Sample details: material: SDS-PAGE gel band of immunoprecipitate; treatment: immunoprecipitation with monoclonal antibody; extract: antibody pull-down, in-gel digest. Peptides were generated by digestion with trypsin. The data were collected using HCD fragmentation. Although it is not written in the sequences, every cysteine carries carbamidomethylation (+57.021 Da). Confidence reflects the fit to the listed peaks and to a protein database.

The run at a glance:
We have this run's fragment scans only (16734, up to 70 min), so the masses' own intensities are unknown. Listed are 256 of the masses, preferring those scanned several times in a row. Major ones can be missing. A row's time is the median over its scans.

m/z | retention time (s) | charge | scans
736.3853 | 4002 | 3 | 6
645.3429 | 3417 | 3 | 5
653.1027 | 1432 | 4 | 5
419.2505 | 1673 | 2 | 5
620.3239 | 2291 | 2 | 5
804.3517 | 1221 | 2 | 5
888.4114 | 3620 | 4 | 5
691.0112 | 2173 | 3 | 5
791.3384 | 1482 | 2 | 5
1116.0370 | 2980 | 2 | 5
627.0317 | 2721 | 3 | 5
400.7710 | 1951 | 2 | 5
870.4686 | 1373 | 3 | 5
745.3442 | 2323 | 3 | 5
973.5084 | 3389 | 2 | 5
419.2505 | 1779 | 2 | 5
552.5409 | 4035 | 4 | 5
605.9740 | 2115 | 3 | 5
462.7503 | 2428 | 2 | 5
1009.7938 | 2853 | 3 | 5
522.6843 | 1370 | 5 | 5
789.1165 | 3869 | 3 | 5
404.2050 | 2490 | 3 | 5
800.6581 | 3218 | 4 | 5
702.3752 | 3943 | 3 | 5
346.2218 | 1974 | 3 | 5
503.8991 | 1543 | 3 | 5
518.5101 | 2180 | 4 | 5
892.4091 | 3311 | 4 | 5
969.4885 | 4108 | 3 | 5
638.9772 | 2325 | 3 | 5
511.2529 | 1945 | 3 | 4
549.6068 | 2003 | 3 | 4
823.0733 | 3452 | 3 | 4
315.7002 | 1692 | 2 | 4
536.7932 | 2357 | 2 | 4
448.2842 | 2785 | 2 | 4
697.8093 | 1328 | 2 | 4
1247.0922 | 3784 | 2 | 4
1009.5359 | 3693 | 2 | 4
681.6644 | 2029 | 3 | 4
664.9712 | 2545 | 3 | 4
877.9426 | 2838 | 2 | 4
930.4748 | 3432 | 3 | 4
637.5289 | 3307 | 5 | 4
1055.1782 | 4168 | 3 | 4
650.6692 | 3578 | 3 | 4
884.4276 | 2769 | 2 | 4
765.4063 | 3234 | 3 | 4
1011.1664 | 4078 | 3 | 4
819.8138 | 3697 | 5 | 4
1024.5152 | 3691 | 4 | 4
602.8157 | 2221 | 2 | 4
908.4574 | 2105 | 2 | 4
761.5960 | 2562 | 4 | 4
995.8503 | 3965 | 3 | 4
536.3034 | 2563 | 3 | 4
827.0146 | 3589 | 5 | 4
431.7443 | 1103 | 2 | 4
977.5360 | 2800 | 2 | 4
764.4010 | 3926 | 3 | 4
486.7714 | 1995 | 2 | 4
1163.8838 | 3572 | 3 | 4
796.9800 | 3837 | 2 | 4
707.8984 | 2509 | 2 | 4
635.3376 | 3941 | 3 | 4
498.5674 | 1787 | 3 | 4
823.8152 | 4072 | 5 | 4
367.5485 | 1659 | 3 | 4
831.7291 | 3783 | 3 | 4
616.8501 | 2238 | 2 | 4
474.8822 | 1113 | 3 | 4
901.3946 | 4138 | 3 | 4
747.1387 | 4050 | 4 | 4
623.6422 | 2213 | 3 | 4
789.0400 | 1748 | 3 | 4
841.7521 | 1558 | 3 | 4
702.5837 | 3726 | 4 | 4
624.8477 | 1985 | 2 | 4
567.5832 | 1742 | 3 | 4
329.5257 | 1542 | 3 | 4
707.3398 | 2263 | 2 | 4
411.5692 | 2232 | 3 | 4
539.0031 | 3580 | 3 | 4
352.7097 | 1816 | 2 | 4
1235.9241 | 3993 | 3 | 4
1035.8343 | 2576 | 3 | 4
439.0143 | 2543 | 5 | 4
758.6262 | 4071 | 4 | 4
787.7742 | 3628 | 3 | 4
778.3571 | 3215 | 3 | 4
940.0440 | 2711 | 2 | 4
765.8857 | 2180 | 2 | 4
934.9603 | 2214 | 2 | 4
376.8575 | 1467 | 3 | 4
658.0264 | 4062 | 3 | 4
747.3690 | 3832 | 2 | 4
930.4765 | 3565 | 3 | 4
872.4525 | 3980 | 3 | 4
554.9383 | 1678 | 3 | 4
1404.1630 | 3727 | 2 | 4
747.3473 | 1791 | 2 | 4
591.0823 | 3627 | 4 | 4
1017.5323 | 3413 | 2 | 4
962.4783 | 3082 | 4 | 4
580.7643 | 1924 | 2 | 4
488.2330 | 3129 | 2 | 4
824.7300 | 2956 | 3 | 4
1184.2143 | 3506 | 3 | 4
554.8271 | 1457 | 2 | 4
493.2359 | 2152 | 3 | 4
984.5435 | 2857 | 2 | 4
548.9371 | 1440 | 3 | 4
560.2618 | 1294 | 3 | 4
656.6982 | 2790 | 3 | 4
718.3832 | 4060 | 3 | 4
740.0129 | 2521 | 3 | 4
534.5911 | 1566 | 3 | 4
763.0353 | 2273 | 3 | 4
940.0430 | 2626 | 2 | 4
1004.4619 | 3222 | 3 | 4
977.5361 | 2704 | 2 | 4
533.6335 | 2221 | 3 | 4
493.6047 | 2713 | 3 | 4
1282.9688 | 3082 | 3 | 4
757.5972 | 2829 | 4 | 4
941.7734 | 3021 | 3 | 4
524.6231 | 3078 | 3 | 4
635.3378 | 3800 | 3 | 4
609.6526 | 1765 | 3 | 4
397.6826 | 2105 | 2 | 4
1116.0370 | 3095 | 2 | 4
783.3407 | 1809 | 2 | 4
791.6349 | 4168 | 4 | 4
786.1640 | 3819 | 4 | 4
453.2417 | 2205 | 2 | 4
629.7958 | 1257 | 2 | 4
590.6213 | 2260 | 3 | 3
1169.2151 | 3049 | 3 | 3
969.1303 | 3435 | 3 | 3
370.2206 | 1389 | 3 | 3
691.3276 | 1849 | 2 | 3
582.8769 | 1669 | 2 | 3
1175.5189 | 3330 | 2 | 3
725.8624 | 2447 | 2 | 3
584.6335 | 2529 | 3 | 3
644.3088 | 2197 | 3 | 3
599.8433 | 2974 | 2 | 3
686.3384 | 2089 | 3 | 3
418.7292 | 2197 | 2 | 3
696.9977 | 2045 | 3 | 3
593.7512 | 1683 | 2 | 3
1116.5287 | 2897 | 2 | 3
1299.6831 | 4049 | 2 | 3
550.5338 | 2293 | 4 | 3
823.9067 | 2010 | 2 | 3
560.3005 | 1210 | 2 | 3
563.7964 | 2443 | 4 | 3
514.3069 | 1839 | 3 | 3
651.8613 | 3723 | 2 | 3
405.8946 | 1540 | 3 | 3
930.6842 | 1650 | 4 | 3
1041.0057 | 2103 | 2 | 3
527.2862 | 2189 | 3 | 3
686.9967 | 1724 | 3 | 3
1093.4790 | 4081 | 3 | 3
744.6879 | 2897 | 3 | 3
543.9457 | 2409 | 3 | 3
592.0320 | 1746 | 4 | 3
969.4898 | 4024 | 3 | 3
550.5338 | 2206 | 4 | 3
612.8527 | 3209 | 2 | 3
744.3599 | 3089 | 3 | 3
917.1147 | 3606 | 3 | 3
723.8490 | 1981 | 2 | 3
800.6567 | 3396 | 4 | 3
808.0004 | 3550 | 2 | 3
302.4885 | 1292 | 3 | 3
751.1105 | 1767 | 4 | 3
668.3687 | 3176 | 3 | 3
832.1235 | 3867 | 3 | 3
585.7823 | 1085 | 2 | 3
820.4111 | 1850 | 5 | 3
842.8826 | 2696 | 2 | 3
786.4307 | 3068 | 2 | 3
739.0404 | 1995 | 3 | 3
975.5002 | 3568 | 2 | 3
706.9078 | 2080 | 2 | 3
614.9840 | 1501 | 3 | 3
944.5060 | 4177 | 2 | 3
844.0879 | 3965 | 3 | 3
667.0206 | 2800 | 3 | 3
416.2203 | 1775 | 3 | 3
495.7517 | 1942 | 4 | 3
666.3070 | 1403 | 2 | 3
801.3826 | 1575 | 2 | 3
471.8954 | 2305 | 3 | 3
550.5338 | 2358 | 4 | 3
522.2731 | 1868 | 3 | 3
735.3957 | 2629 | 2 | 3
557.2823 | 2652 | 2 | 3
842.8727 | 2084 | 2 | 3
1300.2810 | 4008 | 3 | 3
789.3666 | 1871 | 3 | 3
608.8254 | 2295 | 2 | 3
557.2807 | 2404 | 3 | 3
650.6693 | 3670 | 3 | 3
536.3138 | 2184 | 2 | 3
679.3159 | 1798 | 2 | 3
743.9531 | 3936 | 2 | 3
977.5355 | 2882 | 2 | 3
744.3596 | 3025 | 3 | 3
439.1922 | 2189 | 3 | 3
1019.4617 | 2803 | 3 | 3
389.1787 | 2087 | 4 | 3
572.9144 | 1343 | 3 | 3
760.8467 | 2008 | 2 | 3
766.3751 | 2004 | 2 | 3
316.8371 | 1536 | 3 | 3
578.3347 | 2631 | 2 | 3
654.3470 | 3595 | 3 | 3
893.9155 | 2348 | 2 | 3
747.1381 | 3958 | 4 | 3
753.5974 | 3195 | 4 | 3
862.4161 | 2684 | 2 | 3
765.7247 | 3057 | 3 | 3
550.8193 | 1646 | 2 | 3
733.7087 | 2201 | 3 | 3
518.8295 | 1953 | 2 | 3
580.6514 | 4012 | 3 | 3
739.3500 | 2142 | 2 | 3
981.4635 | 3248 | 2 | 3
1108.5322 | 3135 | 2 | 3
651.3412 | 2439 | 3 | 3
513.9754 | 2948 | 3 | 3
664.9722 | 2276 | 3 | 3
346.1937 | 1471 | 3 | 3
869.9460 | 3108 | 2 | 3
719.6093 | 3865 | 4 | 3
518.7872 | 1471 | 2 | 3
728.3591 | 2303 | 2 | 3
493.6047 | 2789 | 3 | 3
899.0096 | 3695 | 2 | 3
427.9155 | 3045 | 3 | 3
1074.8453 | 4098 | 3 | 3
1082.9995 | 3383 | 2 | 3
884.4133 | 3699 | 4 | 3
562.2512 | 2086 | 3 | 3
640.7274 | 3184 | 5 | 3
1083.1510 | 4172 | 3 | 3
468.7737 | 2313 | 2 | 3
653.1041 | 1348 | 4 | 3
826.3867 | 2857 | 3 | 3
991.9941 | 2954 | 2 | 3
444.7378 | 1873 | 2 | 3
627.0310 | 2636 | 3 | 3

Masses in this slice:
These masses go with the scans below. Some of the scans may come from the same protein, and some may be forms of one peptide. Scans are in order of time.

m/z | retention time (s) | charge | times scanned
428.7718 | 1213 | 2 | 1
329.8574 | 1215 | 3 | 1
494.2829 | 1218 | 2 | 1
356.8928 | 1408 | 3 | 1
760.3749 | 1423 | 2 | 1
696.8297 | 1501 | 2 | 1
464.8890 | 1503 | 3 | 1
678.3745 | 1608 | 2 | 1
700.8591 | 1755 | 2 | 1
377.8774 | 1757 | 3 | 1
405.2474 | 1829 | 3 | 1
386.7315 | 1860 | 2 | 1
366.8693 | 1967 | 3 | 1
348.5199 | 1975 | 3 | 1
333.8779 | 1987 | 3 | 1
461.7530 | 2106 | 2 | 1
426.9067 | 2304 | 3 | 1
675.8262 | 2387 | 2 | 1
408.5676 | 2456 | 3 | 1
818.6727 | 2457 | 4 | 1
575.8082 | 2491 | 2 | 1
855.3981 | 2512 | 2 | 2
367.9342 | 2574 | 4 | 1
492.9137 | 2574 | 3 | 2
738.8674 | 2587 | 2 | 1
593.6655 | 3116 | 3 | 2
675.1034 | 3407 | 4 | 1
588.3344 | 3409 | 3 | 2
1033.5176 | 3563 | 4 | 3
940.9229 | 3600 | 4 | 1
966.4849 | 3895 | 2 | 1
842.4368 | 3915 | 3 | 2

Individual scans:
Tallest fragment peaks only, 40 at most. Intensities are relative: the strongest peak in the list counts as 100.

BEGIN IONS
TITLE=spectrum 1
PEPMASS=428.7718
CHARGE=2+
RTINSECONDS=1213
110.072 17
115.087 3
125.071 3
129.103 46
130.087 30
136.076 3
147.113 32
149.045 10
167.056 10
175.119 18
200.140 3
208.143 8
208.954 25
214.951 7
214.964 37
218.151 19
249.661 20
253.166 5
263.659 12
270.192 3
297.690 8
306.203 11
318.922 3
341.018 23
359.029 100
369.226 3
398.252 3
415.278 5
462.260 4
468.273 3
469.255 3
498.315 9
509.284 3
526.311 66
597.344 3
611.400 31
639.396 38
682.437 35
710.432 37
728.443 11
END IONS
ID: IRQQLAK
Reliability: fairly high, 95%
Fragment matches:
- 147.113: y1
- 218.151: y2
- 270.192: b2
- 398.252: b3
- 526.311: b4
- 263.659: b4^2
- 639.396: b5
- 710.432: b6
- 129.103: y1-H2O
- 130.087: y1-NH3
- 200.140: y2-H2O
- 253.166: b2-NH3
- 509.284: b4-NH3
- 498.315: a4
- 611.400: a5
- 682.437: a6

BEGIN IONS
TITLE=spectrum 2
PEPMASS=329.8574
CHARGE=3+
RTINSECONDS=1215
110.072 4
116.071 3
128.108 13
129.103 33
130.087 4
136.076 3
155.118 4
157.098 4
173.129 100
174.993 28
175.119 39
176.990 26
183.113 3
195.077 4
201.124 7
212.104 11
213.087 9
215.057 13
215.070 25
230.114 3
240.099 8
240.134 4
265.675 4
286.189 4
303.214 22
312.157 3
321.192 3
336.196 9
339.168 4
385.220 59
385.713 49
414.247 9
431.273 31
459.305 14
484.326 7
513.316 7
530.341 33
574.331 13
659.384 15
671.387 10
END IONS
ID: SIQEVQKR
Reliability: high, 99%
Fragment matches:
- 175.119: y1
- 303.214: y2
- 431.273: y3
- 530.341: y4
- 265.675: y4^2
- 659.384: y5
- 201.124: b2
- 286.189: y2-NH3
- 414.247: y3-NH3
- 513.316: y4-NH3
- 321.192: y5-H2O^2
- 385.220: y6-H2O^2
- 385.713: y6-NH3^2
- 183.113: b2-H2O
- 312.157: b3-NH3
- 173.129: a2

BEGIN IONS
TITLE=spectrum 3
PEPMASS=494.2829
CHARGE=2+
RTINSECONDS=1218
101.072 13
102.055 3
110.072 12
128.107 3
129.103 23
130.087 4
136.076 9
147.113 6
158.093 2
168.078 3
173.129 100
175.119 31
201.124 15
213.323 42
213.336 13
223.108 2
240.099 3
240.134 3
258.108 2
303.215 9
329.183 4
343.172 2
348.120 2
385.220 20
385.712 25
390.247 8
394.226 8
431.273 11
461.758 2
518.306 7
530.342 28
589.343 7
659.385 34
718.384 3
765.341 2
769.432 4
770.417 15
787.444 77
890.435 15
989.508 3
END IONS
Same neutral mass as scan 2, in a different charge state and at about the same time. The peaks in common include that scan's b2, y1, y2, y3, y4 and y5.
ID: SIQEVQKR
Reliability: high, 99%
Fragment matches:
- 175.119: y1
- 303.215: y2
- 431.273: y3
- 530.342: y4
- 659.385: y5
- 787.444: y6
- 394.226: y6^2
- 201.124: b2
- 329.183: b3
- 158.093: y1-NH3
- 769.432: y6-H2O
- 770.417: y6-NH3
- 385.220: y6-H2O^2
- 385.712: y6-NH3^2
- 173.129: a2
- 240.099: QE-H2O internal
- 258.108: QE internal
- 101.072: immonium Q
- 102.055: immonium E

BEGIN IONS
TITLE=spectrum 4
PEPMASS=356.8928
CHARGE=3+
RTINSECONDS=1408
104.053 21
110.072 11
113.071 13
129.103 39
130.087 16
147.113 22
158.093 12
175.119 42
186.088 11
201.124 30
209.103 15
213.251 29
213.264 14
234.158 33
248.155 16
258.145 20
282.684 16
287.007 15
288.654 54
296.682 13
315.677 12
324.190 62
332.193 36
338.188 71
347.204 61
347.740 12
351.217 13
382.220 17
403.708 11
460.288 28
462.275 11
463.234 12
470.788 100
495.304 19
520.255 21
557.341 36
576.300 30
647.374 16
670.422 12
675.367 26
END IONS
ID: KNRLPIATR
Reliability: high, 99%
Fragment matches:
- 175.119: y1
- 347.204: y3
- 460.288: y4
- 557.341: y5
- 670.422: y6
- 470.788: y8^2
- 158.093: y1-NH3
- 462.275: y8-NH3^2
- 113.071: b2-H2O^2
- 382.220: b3-NH3
- 495.304: b4-NH3
- 248.155: b4-NH3^2
- 296.682: b5-NH3^2
- 351.217: prec-NH3^3

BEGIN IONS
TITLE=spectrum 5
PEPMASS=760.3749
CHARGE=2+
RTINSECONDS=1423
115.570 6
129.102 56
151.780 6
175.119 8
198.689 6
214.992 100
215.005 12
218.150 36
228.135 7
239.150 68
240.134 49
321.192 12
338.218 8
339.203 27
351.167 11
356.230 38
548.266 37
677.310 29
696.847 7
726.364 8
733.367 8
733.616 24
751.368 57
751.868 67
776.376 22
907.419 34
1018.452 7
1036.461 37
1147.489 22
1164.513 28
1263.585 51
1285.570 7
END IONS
ID: QKVQEMVESNEAK
Reliability: high, 99%
Fragment matches:
- 218.150: y2
- 548.266: y5
- 677.310: y6
- 776.376: y7
- 907.419: y8
- 1036.461: y9
- 1164.513: y10
- 1263.585: y11
- 356.230: b3
- 129.102: y1-H2O
- 1018.452: y9-H2O
- 1147.489: y10-NH3
- 239.150: b2-H2O
- 240.134: b2-NH3
- 338.218: b3-H2O
- 339.203: b3-NH3
- 726.364: b6-H2O
- 1285.570: b11-NH3
- 751.368: prec-H2O^2
- 751.868: prec-NH3^2
- 228.135: VQ internal

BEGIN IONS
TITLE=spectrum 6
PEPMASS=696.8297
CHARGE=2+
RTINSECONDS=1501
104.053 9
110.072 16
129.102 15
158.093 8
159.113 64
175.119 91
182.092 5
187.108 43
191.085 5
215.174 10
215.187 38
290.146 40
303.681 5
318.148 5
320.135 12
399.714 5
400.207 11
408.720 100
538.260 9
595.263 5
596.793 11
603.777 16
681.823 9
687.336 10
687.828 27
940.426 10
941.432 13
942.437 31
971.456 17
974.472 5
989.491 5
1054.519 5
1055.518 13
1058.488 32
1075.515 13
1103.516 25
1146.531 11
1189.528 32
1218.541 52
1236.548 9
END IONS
ID: SVMSGDQLREDR
Reliability: high, 99%
Fragment matches:
- 175.119: y1
- 290.146: y2
- 408.720: y6^2
- 1075.515: y9
- 538.260: y9^2
- 603.777: y10^2
- 187.108: b2
- 318.148: b3
- 974.472: b9
- 1103.516: b10
- 1218.541: b11
- 158.093: y1-NH3
- 399.714: y6-H2O^2
- 400.207: y6-NH3^2
- 971.456: y8-NH3
- 1058.488: y9-NH3
- 1189.528: y10-NH3
- 595.263: y10-NH3^2
- 159.113: a2
- 687.828: prec-H2O^2
- 104.053: immonium M

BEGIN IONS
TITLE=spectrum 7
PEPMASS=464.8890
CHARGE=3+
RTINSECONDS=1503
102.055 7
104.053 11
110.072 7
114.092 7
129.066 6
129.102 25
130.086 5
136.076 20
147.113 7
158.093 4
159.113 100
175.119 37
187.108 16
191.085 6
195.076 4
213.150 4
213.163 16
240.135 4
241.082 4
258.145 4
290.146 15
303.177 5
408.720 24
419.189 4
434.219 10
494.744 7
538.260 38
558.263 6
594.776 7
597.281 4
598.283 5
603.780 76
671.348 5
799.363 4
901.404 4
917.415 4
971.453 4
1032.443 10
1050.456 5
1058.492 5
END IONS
Same neutral mass as scan 6, in a different charge state and at about the same time. Shared peaks include scan 6's b2, y1, y2, y6^2, y9^2 and y10^2.
ID: SVMSGDQLREDR
Reliability: high, 99%
Fragment matches:
- 175.119: y1
- 290.146: y2
- 419.189: y3
- 408.720: y6^2
- 494.744: y8^2
- 538.260: y9^2
- 603.780: y10^2
- 187.108: b2
- 158.093: y1-NH3
- 558.263: y4-NH3
- 671.348: y5-NH3
- 971.453: y8-NH3
- 1058.492: y9-NH3
- 594.776: y10-H2O^2
- 159.113: a2
- 102.055: immonium E
- 104.053: immonium M

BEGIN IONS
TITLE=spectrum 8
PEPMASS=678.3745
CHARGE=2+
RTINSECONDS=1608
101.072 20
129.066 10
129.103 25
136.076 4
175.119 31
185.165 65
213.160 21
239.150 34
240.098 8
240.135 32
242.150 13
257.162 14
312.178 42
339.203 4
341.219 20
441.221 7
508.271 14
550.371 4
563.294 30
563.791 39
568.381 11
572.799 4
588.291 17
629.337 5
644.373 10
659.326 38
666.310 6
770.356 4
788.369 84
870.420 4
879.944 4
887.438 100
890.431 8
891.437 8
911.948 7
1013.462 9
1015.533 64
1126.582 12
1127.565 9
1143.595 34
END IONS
ID: VIQKVEAFEHR
Reliability: high, 99%
Fragment matches:
- 175.119: y1
- 312.178: y2
- 441.221: y3
- 588.291: y4
- 659.326: y5
- 788.369: y6
- 887.438: y7
- 1015.533: y8
- 508.271: y8^2
- 1143.595: y9
- 213.160: b2
- 341.219: b3
- 568.381: b5
- 770.356: y6-H2O
- 563.294: y9-H2O^2
- 563.791: y9-NH3^2
- 550.371: b5-H2O
- 185.165: a2
- 242.150: IQ internal
- 257.162: QK internal
- 101.072: immonium Q

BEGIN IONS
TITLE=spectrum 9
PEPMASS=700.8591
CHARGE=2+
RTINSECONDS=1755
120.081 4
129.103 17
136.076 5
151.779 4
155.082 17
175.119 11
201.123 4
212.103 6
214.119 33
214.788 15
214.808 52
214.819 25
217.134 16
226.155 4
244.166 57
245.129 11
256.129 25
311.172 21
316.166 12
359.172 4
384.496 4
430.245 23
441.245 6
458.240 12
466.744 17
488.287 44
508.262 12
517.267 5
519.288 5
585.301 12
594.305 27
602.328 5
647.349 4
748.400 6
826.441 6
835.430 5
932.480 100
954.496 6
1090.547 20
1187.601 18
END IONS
ID: GGVPGTPSTQSLGSR
Reliability: high, 99%
Fragment matches:
- 175.119: y1
- 519.288: y5
- 647.349: y6
- 748.400: y7
- 835.430: y8
- 932.480: y9
- 466.744: y9^2
- 517.267: y10^2
- 1090.547: y11
- 1187.601: y12
- 594.305: y12^2
- 214.119: b3
- 311.172: b4
- 508.262: y10-H2O^2
- 585.301: y12-H2O^2
- 155.082: PG internal
- 201.123: SL internal
- 256.129: PGT internal

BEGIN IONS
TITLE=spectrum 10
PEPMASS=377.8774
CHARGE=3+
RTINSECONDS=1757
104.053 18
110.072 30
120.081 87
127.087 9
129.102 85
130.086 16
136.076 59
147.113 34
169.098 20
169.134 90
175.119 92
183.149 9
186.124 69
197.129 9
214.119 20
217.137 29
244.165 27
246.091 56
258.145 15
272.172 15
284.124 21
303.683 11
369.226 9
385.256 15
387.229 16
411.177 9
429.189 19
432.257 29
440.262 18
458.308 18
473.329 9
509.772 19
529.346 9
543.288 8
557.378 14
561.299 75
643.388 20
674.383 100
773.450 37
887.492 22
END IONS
ID: LMNVIEKER
Reliability: high, 99%
Fragment matches:
- 175.119: y1
- 432.257: y3
- 561.299: y4
- 674.383: y5
- 773.450: y6
- 387.229: y6^2
- 887.492: y7
- 509.772: y8^2
- 543.288: y4-H2O
- 217.137: a2
- 104.053: immonium M

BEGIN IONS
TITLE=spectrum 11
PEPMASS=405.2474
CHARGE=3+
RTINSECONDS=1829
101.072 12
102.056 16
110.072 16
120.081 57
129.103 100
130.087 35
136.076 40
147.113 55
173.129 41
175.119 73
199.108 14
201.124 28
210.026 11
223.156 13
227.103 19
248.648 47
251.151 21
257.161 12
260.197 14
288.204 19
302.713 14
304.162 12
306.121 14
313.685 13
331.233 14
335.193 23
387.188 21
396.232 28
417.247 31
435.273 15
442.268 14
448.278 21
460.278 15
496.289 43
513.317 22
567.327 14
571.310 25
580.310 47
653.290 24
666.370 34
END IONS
ID: KRLDIQEALK
Reliability: fairly high, 90%
Fragment matches:
- 147.113: y1
- 260.197: y2
- 331.233: y3
- 460.278: y4
- 513.317: b4
- 257.161: b4^2
- 129.103: y1-H2O
- 130.087: y1-NH3
- 442.268: y4-H2O
- 571.310: y5-NH3
- 496.289: b4-NH3
- 248.648: b4-NH3^2
- 101.072: immonium Q
- 102.056: immonium E

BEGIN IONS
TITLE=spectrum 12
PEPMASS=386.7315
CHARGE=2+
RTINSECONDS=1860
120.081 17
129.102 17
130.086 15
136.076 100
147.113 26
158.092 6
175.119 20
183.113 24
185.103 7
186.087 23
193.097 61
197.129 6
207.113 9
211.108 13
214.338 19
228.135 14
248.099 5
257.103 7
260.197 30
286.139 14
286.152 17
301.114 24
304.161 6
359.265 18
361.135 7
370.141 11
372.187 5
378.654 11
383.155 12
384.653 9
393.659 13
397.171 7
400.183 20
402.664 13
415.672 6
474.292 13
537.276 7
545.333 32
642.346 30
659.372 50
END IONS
ID: LNADVLK
Reliability: high, 99%
Fragment matches:
- 147.113: y1
- 260.197: y2
- 359.265: y3
- 474.292: y4
- 545.333: y5
- 659.372: y6
- 228.135: b2
- 129.102: y1-H2O
- 130.086: y1-NH3
- 642.346: y6-NH3
- 211.108: b2-NH3
- 397.171: b4-NH3
- 286.139: ADV internal
- 301.114: NAD internal
- 400.183: NADV internal

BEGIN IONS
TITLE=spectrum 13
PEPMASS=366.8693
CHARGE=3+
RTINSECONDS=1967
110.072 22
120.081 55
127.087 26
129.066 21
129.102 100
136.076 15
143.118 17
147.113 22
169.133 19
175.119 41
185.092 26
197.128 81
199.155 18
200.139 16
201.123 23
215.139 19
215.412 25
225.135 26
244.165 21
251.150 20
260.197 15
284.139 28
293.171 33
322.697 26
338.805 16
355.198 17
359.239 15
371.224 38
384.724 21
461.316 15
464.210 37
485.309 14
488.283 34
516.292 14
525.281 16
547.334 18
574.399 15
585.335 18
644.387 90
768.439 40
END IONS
ID: EIDPPFRPK
Reliability: high, 99%
Fragment matches:
- 147.113: y1
- 244.165: y2
- 547.334: y4
- 644.387: y5
- 322.697: y5^2
- 371.224: y6^2
- 129.102: y1-H2O
- 215.139: a2
- 120.081: immonium F

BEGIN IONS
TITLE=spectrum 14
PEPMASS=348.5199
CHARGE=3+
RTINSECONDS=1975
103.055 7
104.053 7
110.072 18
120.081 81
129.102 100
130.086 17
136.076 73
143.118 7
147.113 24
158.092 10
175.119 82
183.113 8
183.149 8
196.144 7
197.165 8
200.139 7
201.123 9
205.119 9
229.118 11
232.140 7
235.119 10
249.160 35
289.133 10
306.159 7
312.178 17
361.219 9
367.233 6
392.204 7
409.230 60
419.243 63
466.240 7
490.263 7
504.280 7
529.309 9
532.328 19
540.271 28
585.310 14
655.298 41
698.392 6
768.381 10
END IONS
ID: FKIDMPHR
Reliability: high, 98%
Fragment matches:
- 175.119: y1
- 312.178: y2
- 409.230: y3
- 205.119: y3^2
- 540.271: y4
- 655.298: y5
- 768.381: y6
- 504.280: b4
- 158.092: y1-NH3
- 392.204: y3-NH3
- 201.123: ID-CO internal
- 229.118: ID internal
- 235.119: PH internal
- 104.053: immonium M
- 110.072: immonium H
- 120.081: immonium F

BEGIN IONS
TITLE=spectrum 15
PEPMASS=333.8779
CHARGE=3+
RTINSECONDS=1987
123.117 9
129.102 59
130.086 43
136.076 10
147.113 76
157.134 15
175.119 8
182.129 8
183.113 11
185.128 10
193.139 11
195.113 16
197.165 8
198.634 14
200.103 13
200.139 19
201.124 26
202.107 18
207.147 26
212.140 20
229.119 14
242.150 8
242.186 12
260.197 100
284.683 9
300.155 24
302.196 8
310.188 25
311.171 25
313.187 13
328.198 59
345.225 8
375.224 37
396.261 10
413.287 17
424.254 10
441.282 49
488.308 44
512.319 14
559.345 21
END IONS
ID: KAQIAIDIK
Reliability: high, 99%
Fragment matches:
- 147.113: y1
- 260.197: y2
- 375.224: y3
- 488.308: y4
- 559.345: y5
- 200.139: b2
- 328.198: b3
- 441.282: b4
- 512.319: b5
- 129.102: y1-H2O
- 130.086: y1-NH3
- 242.186: y2-H2O
- 182.129: b2-H2O
- 183.113: b2-NH3
- 310.188: b3-H2O
- 311.171: b3-NH3
- 424.254: b4-NH3
- 212.140: b4-H2O^2
- 413.287: a4
- 157.134: IA-CO internal
- 185.128: IA internal
- 200.103: AQ internal
- 201.124: ID-CO internal
- 229.119: ID internal
- 242.150: QI internal
- 300.155: AID internal
- 313.187: AQI internal

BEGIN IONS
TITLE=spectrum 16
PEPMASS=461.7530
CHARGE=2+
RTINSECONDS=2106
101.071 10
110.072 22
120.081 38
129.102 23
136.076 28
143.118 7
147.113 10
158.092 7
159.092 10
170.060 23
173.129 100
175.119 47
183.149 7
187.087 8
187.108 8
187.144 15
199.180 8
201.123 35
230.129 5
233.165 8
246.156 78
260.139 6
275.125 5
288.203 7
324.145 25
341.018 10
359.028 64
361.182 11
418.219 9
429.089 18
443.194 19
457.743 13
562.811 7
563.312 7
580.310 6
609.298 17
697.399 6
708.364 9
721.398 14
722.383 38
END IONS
ID: TVLFTN(+0.98)AR
Reliability: high, 99%
Fragment matches:
- 175.119: y1
- 246.156: y2
- 361.182: y3
- 609.298: y5
- 722.383: y6
- 201.123: b2
- 158.092: y1-NH3
- 173.129: a2
- 120.081: immonium F

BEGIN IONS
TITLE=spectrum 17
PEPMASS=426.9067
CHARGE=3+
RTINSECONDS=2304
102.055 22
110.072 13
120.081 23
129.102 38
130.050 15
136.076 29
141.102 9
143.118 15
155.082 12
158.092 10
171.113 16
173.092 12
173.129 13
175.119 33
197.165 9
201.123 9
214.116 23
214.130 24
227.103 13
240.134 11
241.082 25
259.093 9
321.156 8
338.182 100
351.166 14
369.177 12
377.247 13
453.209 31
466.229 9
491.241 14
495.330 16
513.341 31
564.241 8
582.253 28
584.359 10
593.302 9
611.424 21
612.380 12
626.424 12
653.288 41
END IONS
ID: KLLASIAEDYR
Reliability: high, 99%
Fragment matches:
- 175.119: y1
- 338.182: y2
- 453.209: y3
- 582.253: y4
- 653.288: y5
- 513.341: b5
- 626.424: b6
- 158.092: y1-NH3
- 321.156: y2-NH3
- 564.241: y4-H2O
- 495.330: b5-H2O
- 173.129: SI-CO internal
- 201.123: SI internal
- 102.055: immonium E
- 136.076: immonium Y

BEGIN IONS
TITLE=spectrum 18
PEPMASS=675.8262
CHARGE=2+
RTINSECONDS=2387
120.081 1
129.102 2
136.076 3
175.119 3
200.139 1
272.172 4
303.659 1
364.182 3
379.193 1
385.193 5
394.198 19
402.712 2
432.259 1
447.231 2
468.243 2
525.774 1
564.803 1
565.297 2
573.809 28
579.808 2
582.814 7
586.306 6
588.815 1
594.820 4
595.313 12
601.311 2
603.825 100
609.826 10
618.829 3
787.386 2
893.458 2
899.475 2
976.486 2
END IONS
ID: NLM(+15.99)AQLQETMR
Reliability: low, 60%
Fragment matches:
- 175.119: y1
- 976.486: y8
- 200.139: a2

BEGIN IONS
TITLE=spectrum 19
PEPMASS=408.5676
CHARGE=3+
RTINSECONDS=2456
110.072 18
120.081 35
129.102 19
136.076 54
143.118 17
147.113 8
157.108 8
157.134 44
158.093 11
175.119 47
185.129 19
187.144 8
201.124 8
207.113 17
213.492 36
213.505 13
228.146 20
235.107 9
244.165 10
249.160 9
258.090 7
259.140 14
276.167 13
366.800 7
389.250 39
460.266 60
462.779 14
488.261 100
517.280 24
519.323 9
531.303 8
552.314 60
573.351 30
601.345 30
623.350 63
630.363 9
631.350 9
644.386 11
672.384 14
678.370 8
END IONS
ID: RAPYIAYLTR
Reliability: high, 99%
Fragment matches:
- 175.119: y1
- 276.167: y2
- 389.250: y3
- 552.314: y4
- 623.350: y5
- 228.146: b2
- 488.261: b4
- 601.345: b5
- 672.384: b6
- 157.108: y1-H2O
- 158.093: y1-NH3
- 259.140: y2-NH3
- 460.266: a4
- 573.351: a5
- 644.386: a6
- 157.134: IA-CO internal
- 185.129: IA internal
- 207.113: AY-CO internal
- 235.107: AY internal
- 136.076: immonium Y

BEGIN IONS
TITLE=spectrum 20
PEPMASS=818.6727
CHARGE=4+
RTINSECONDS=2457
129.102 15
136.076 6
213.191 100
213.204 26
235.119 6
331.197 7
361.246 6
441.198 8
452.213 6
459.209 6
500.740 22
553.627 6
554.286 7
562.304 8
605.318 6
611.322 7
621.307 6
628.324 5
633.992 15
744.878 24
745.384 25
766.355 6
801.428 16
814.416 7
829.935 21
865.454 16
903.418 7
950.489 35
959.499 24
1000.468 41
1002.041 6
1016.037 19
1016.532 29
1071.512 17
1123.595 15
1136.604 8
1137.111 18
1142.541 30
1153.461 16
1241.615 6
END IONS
ID: RPGNEERELPPAAAIGATSLVAAPHSSSSSPSK
Reliability: fairly high, 90%
Fragment matches:
- 331.197: y3
- 766.355: y8
- 903.418: y9
- 452.213: y9^2
- 1000.468: y10
- 500.740: y10^2
- 1071.512: y11
- 1142.541: y12
- 1241.615: y13
- 621.307: y13^2
- 744.878: b14^2
- 801.428: b15^2
- 829.935: b16^2
- 553.627: b16^3
- 865.454: b17^2
- 959.499: b19^2
- 1016.037: b20^2
- 1136.604: b23^2
- 129.102: y1-H2O
- 950.489: b19-H2O^2
- 814.416: prec-NH3^4
- 235.119: PH internal
- 745.384: b14^2 isotope
- 1016.532: b20^2 isotope
- 1137.111: b23^2 isotope

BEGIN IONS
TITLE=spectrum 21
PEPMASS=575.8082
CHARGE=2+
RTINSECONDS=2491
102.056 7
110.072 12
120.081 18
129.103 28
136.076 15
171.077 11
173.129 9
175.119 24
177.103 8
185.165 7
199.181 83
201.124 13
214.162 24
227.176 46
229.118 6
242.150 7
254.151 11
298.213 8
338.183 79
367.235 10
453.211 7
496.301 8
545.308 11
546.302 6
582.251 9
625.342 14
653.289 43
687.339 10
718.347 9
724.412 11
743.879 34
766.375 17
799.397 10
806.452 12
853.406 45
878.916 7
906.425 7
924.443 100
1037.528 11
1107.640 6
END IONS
Relative to scan 17, this peptide measures about 128.10 Da lighter. Shared peaks include scan 17's y1, y2, y3, y4 and y5.
ID: LLASIAEDYR
Reliability: high, 99%
Fragment matches:
- 175.119: y1
- 338.183: y2
- 453.211: y3
- 582.251: y4
- 653.289: y5
- 766.375: y6
- 853.406: y7
- 924.443: y8
- 1037.528: y9
- 227.176: b2
- 298.213: b3
- 906.425: y8-H2O
- 367.235: b4-H2O
- 199.181: a2
- 173.129: SI-CO internal
- 201.124: SI internal
- 102.056: immonium E
- 136.076: immonium Y

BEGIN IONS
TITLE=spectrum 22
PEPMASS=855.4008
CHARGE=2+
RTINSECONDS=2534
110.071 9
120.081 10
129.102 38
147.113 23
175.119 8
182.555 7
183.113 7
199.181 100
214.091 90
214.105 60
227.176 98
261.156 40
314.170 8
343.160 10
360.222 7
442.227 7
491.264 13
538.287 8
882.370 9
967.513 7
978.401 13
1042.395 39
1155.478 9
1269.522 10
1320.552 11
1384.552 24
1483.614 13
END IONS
ID: ILVDNLCDM(+15.99)EMVNK
Reliability: high, 98%
Fragment matches:
- 147.113: y1
- 261.156: y2
- 360.222: y3
- 491.264: y4
- 882.370: y7
- 1042.395: y8
- 1155.478: y9
- 1269.522: y10
- 1384.552: y11
- 1483.614: y12
- 227.176: b2
- 129.102: y1-H2O
- 978.401: y8-CH4SO
- 1320.552: y11-CH4SO
- 538.287: b5-NH3
- 199.181: a2
- 343.160: DNL internal
- 442.227: LVDN internal

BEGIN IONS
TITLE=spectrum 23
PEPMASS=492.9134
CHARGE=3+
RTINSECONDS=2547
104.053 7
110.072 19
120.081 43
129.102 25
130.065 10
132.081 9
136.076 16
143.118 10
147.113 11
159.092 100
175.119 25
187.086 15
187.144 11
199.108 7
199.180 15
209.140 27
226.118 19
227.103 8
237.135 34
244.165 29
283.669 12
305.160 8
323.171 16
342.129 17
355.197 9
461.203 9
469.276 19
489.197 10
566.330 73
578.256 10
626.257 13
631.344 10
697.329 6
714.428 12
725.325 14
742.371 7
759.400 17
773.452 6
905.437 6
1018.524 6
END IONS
ID: HVPEDFWPPQPK
Reliability: high, 99%
Fragment matches:
- 147.113: y1
- 244.165: y2
- 469.276: y4
- 566.330: y5
- 283.669: y5^2
- 237.135: b2
- 578.256: b5
- 725.325: b6
- 129.102: y1-H2O
- 355.197: y3-NH3
- 209.140: a2
- 697.329: a6
- 199.108: PE-CO internal
- 226.118: PQ internal
- 227.103: PE internal
- 323.171: PPQ internal
- 342.129: PED internal
- 489.197: PEDF internal
- 110.072: immonium H
- 120.081: immonium F
- 159.092: immonium W

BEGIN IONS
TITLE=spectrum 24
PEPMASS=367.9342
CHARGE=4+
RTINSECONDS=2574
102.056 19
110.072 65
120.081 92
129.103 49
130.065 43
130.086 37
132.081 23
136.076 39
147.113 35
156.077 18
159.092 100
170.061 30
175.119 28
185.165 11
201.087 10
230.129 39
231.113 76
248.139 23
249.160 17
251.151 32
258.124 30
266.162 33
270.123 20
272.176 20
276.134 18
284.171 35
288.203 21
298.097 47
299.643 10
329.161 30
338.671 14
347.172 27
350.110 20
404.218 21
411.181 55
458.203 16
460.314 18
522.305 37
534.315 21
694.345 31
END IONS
ID: QFAEWICHLHK
Reliability: high, 99%
Fragment matches:
- 147.113: y1
- 284.171: y2
- 534.315: y4
- 694.345: y5
- 404.218: y6^2
- 276.134: b2
- 347.172: b3
- 129.103: y1-H2O
- 130.086: y1-NH3
- 266.162: y2-H2O
- 258.124: b2-H2O
- 329.161: b3-H2O
- 458.203: b4-H2O
- 248.139: a2
- 201.087: AE internal
- 251.151: HL internal
- 298.097: CH internal
- 411.181: ICH internal
- 102.056: immonium E
- 110.072: immonium H
- 120.081: immonium F
- 159.092: immonium W

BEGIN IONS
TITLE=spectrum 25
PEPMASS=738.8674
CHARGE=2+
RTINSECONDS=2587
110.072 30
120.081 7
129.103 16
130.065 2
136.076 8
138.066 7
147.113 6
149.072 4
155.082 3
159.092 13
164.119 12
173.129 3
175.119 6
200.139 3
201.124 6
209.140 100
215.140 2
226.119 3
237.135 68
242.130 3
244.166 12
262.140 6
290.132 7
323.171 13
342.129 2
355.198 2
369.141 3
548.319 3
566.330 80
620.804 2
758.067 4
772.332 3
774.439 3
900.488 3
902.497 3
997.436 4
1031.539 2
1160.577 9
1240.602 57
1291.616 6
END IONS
The same neutral mass as scan 23, in a different charge state. Shared peaks include scan 23's b2, y1, y2 and y5.
ID: HVPEDFWPPQPK
Reliability: fairly high, 90%
Fragment matches:
- 147.113: y1
- 244.166: y2
- 566.330: y5
- 1240.602: y10
- 620.804: y10^2
- 237.135: b2
- 129.103: y1-H2O
- 355.198: y3-NH3
- 209.140: a2
- 226.119: PQ internal
- 323.171: PPQ internal
- 342.129: PED internal
- 772.332: PEDFWP internal
- 110.072: immonium H
- 120.081: immonium F
- 159.092: immonium W

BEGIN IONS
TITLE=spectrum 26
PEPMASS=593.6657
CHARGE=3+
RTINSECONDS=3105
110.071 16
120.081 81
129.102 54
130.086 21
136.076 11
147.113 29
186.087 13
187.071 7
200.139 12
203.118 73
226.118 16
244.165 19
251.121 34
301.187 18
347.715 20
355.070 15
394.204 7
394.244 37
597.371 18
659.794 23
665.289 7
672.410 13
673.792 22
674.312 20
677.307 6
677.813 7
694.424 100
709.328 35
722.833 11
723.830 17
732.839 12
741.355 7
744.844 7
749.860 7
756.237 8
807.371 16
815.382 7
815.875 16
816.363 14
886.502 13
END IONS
ID: M(+15.99)ALDNLLANLPPAKPGK
Reliability: fairly high, 90%
Fragment matches:
- 147.113: y1
- 301.187: y3
- 597.371: y6
- 694.424: y7
- 347.715: y7^2
- 674.312: b6
- 129.102: y1-H2O
- 130.086: y1-NH3
- 394.244: PPAK internal

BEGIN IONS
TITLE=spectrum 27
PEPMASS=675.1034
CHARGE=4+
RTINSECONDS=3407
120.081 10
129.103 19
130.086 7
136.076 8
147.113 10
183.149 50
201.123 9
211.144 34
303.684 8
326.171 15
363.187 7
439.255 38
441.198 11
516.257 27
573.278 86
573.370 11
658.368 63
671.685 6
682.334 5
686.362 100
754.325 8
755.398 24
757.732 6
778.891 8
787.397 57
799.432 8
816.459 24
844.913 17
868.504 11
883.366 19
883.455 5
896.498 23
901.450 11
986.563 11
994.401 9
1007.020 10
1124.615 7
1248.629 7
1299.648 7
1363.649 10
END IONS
ID: RFPDGIPLLDPIDDM(+15.99)GIQDQGLKK
Reliability: high, 99%
Fragment matches:
- 147.113: y1
- 573.370: y5
- 816.459: y7
- 986.563: y9
- 1248.629: y11
- 1363.649: y12
- 682.334: y12^2
- 787.397: y14^2
- 844.913: y15^2
- 901.450: y16^2
- 516.257: b4
- 573.278: b5
- 686.362: b6
- 896.498: b8
- 1124.615: b10
- 129.103: y1-H2O
- 130.086: y1-NH3
- 799.432: y7-NH3
- 1299.648: y12-CH4SO
- 755.398: y14-CH4SO^2
- 778.891: y14-NH3^2
- 658.368: a6
- 868.504: a8
- 183.149: IP-CO internal
- 211.144: IP internal
- 326.171: LDP internal
- 439.255: PLLD internal
- 441.198: DPID internal
- 120.081: immonium F

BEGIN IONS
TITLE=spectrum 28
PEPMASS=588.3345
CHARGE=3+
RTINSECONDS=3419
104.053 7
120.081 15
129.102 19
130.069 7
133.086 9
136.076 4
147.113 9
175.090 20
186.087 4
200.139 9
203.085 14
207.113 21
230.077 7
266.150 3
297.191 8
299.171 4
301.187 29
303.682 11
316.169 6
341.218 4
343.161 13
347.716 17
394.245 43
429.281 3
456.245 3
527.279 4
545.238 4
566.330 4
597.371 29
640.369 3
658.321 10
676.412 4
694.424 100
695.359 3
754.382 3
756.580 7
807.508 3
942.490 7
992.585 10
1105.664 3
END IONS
Relative to scan 26, this peptide measures about 15.99 Da lighter. Shared peaks include that scan's y1, y3, y6, y7 and y7^2. Moved by the same mass: scan 26's b6 to 658.321.
ID: MALDNLLANLPPAKPGK
Reliability: high, 99%
Fragment matches:
- 147.113: y1
- 301.187: y3
- 429.281: y4
- 597.371: y6
- 694.424: y7
- 347.716: y7^2
- 807.508: y8
- 992.585: y10
- 1105.664: y11
- 203.085: b2
- 316.169: b3
- 545.238: b5
- 658.321: b6
- 129.102: y1-H2O
- 754.382: b7-NH3
- 175.090: a2
- 186.087: AN internal
- 200.139: AK internal
- 230.077: DN internal
- 266.150: PPA internal
- 297.191: PAK internal
- 299.171: LAN internal
- 341.218: NLL internal
- 343.161: LDN internal
- 394.245: PPAK internal
- 456.245: LDNL internal
- 104.053: immonium M

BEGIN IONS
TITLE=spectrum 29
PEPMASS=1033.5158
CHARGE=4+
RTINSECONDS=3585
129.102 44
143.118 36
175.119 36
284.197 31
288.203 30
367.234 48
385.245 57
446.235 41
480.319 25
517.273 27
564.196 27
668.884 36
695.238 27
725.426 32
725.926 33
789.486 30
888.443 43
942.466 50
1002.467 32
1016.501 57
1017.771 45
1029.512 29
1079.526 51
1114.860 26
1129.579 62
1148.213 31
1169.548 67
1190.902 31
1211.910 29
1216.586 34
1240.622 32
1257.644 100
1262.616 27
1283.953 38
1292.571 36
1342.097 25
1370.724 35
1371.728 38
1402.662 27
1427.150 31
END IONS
ID: unknown

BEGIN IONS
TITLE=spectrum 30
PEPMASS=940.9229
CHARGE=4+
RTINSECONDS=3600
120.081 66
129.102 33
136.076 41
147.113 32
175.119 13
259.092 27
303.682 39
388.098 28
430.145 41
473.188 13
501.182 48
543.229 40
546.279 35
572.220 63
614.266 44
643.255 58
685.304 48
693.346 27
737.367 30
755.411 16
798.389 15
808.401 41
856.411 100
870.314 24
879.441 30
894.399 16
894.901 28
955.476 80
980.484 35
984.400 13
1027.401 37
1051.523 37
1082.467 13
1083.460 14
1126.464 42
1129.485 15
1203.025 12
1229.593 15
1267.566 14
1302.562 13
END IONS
ID: AEGKEGEEATAEAEEKQPEEDFQCIVYFWQGR
Reliability: fairly high, 90%
Fragment matches:
- 175.119: y1
- 546.279: y4
- 693.346: y5
- 856.411: y6
- 955.476: y7
- 894.399: b17^2
- 1129.485: b21^2
- 1203.025: b22^2
- 120.081: immonium F
- 136.076: immonium Y
- 894.901: b17^2 isotope

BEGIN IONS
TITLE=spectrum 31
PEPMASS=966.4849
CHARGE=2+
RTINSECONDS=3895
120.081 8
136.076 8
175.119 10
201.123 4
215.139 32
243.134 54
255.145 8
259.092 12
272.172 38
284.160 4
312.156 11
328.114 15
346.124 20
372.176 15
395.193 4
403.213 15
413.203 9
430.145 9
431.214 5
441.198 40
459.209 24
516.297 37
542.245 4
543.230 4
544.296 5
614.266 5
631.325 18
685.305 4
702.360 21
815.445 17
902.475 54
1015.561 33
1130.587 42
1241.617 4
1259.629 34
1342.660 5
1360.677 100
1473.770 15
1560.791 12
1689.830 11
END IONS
ID: IEESITEDLSLADLMPR
Reliability: high, 99%
Fragment matches:
- 175.119: y1
- 272.172: y2
- 403.213: y3
- 516.297: y4
- 631.325: y5
- 702.360: y6
- 815.445: y7
- 902.475: y8
- 1015.561: y9
- 1130.587: y10
- 1259.629: y11
- 1360.677: y12
- 1473.770: y13
- 1560.791: y14
- 1689.830: y15
- 243.134: b2
- 372.176: b3
- 459.209: b4
- 255.145: y2-NH3
- 1241.617: y11-H2O
- 1342.660: y12-H2O
- 441.198: b4-H2O
- 215.139: a2
- 431.214: a4
- 201.123: SI internal
- 259.092: EE internal
- 328.114: EES-H2O internal
- 346.124: EES internal

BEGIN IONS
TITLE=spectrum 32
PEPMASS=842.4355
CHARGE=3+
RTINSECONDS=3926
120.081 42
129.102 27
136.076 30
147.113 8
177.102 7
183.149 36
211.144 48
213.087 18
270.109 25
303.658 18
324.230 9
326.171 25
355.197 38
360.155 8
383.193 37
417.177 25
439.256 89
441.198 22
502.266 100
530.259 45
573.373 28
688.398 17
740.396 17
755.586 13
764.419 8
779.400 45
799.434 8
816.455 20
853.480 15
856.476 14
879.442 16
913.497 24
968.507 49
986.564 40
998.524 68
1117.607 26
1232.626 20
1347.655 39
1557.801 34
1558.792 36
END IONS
Relative to scan 27, the neutral mass is about 172.10 Da lighter. Shared peaks include that scan's y1, y5, y7 and y9.
ID: FPDGIPLLDPIDDMGIQDQGLKK
Reliability: high, 98%
Fragment matches:
- 147.113: y1
- 573.373: y5
- 688.398: y6
- 816.455: y7
- 986.564: y9
- 1117.607: y10
- 1232.626: y11
- 1347.655: y12
- 1557.801: y14
- 779.400: y14^2
- 998.524: y18^2
- 360.155: b3
- 417.177: b4
- 530.259: b5
- 740.396: b7
- 853.480: b8
- 968.507: b9
- 129.102: y1-H2O
- 799.434: y7-NH3
- 502.266: a5
- 183.149: IP-CO internal
- 211.144: IP internal
- 213.087: PD internal
- 270.109: PDG internal
- 324.230: IPL internal
- 326.171: LDP internal
- 383.193: PDGI internal
- 439.256: PLLD internal
- 441.198: DPID internal
- 120.081: immonium F
- 1558.792: y14 isotope

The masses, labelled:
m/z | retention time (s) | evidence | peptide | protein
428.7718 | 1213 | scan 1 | IRQQLAK | MTREX
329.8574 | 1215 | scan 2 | SIQEVQKR | MTREX
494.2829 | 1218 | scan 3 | SIQEVQKR | MTREX
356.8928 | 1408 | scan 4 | KNRLPIATR | GAPVD1
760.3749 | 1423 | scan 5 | QKVQEMVESNEAK | GAPVD1
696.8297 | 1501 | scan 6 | SVMSGDQLREDR | GAPVD1
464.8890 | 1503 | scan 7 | SVMSGDQLREDR | GAPVD1
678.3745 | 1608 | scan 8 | VIQKVEAFEHR | MTREX
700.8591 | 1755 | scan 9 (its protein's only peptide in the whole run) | GGVPGTPSTQSLGSR | GRAMD1A (rests on one peptide)
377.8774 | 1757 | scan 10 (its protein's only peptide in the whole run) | LMNVIEKER | RFC2 (rests on one peptide)
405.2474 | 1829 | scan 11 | KRLDIQEALK | -
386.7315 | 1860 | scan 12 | LNADVLK | GAPVD1
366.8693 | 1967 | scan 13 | EIDPPFRPK | PRKCQ
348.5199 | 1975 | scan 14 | FKIDMPHR | PRKCQ
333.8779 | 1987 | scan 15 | KAQIAIDIK | MTREX
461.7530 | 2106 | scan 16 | TVLFTN(+0.98)AR | MTREX
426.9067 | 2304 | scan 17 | KLLASIAEDYR | GAPVD1
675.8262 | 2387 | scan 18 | NLM(+15.99)AQLQETMR (uncertain) | GAPVD1, if the peptide is right
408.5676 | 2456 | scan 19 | RAPYIAYLTR | GAPVD1
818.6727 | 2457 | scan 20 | RPGNEERELPPAAAIGATSLVAAPHSSSSSPSK | GAPVD1
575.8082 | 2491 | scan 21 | LLASIAEDYR | GAPVD1
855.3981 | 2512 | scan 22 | ILVDNLCDM(+15.99)EMVNK | PPP1R12A
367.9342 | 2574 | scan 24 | QFAEWICHLHK | MTREX
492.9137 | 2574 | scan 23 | HVPEDFWPPQPK | FLII
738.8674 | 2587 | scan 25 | HVPEDFWPPQPK | FLII
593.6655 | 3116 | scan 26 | M(+15.99)ALDNLLANLPPAKPGK | GAPVD1
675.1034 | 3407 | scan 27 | RFPDGIPLLDPIDDM(+15.99)GIQDQGLKK | MTREX
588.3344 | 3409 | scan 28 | MALDNLLANLPPAKPGK | GAPVD1
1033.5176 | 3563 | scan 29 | not assigned | -
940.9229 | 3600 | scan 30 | AEGKEGEEATAEAEEKQPEEDFQCIVYFWQGR | FLII
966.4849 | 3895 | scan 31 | IEESITEDLSLADLMPR | MTREX
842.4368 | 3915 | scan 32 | FPDGIPLLDPIDDMGIQDQGLKK | MTREX

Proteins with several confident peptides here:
- Scans 1, 2, 3, 8, 15, 16, 24, 27, 31 and 32: 9 peptides of Exosome RNA helicase MTR4 (MTREX, P42285, Homo sapiens). These scans cover residues 82-98, 291-301, 495-502, 629-635, 762-803 and 825-833 of its 1042 residues.
- Scans 4, 5, 6, 7, 12, 17, 19, 20, 21, 26 and 28: 9 peptides of GTPase-activating protein and VPS9 domain-containing protein 1 (GAPVD1, Q14C86, Homo sapiens). These scans cover residues 30-36, 245-257, 423-451, 475-483, 921-953, 1198-1208 and 1210-1219 of its 1478 residues. Scan 18 may belong here too.
- Scans 13 and 14: 2 peptides of Protein kinase C theta type (PRKCQ, Q04759, Homo sapiens). These scans cover residues 226-233 and 646-654 of its 706 residues.
- Scans 23, 25 and 30: 2 peptides of Protein flightless-1 homolog (FLII, Q13045, Homo sapiens). These scans cover residues 716-727 and 959-990 of its 1269 residues.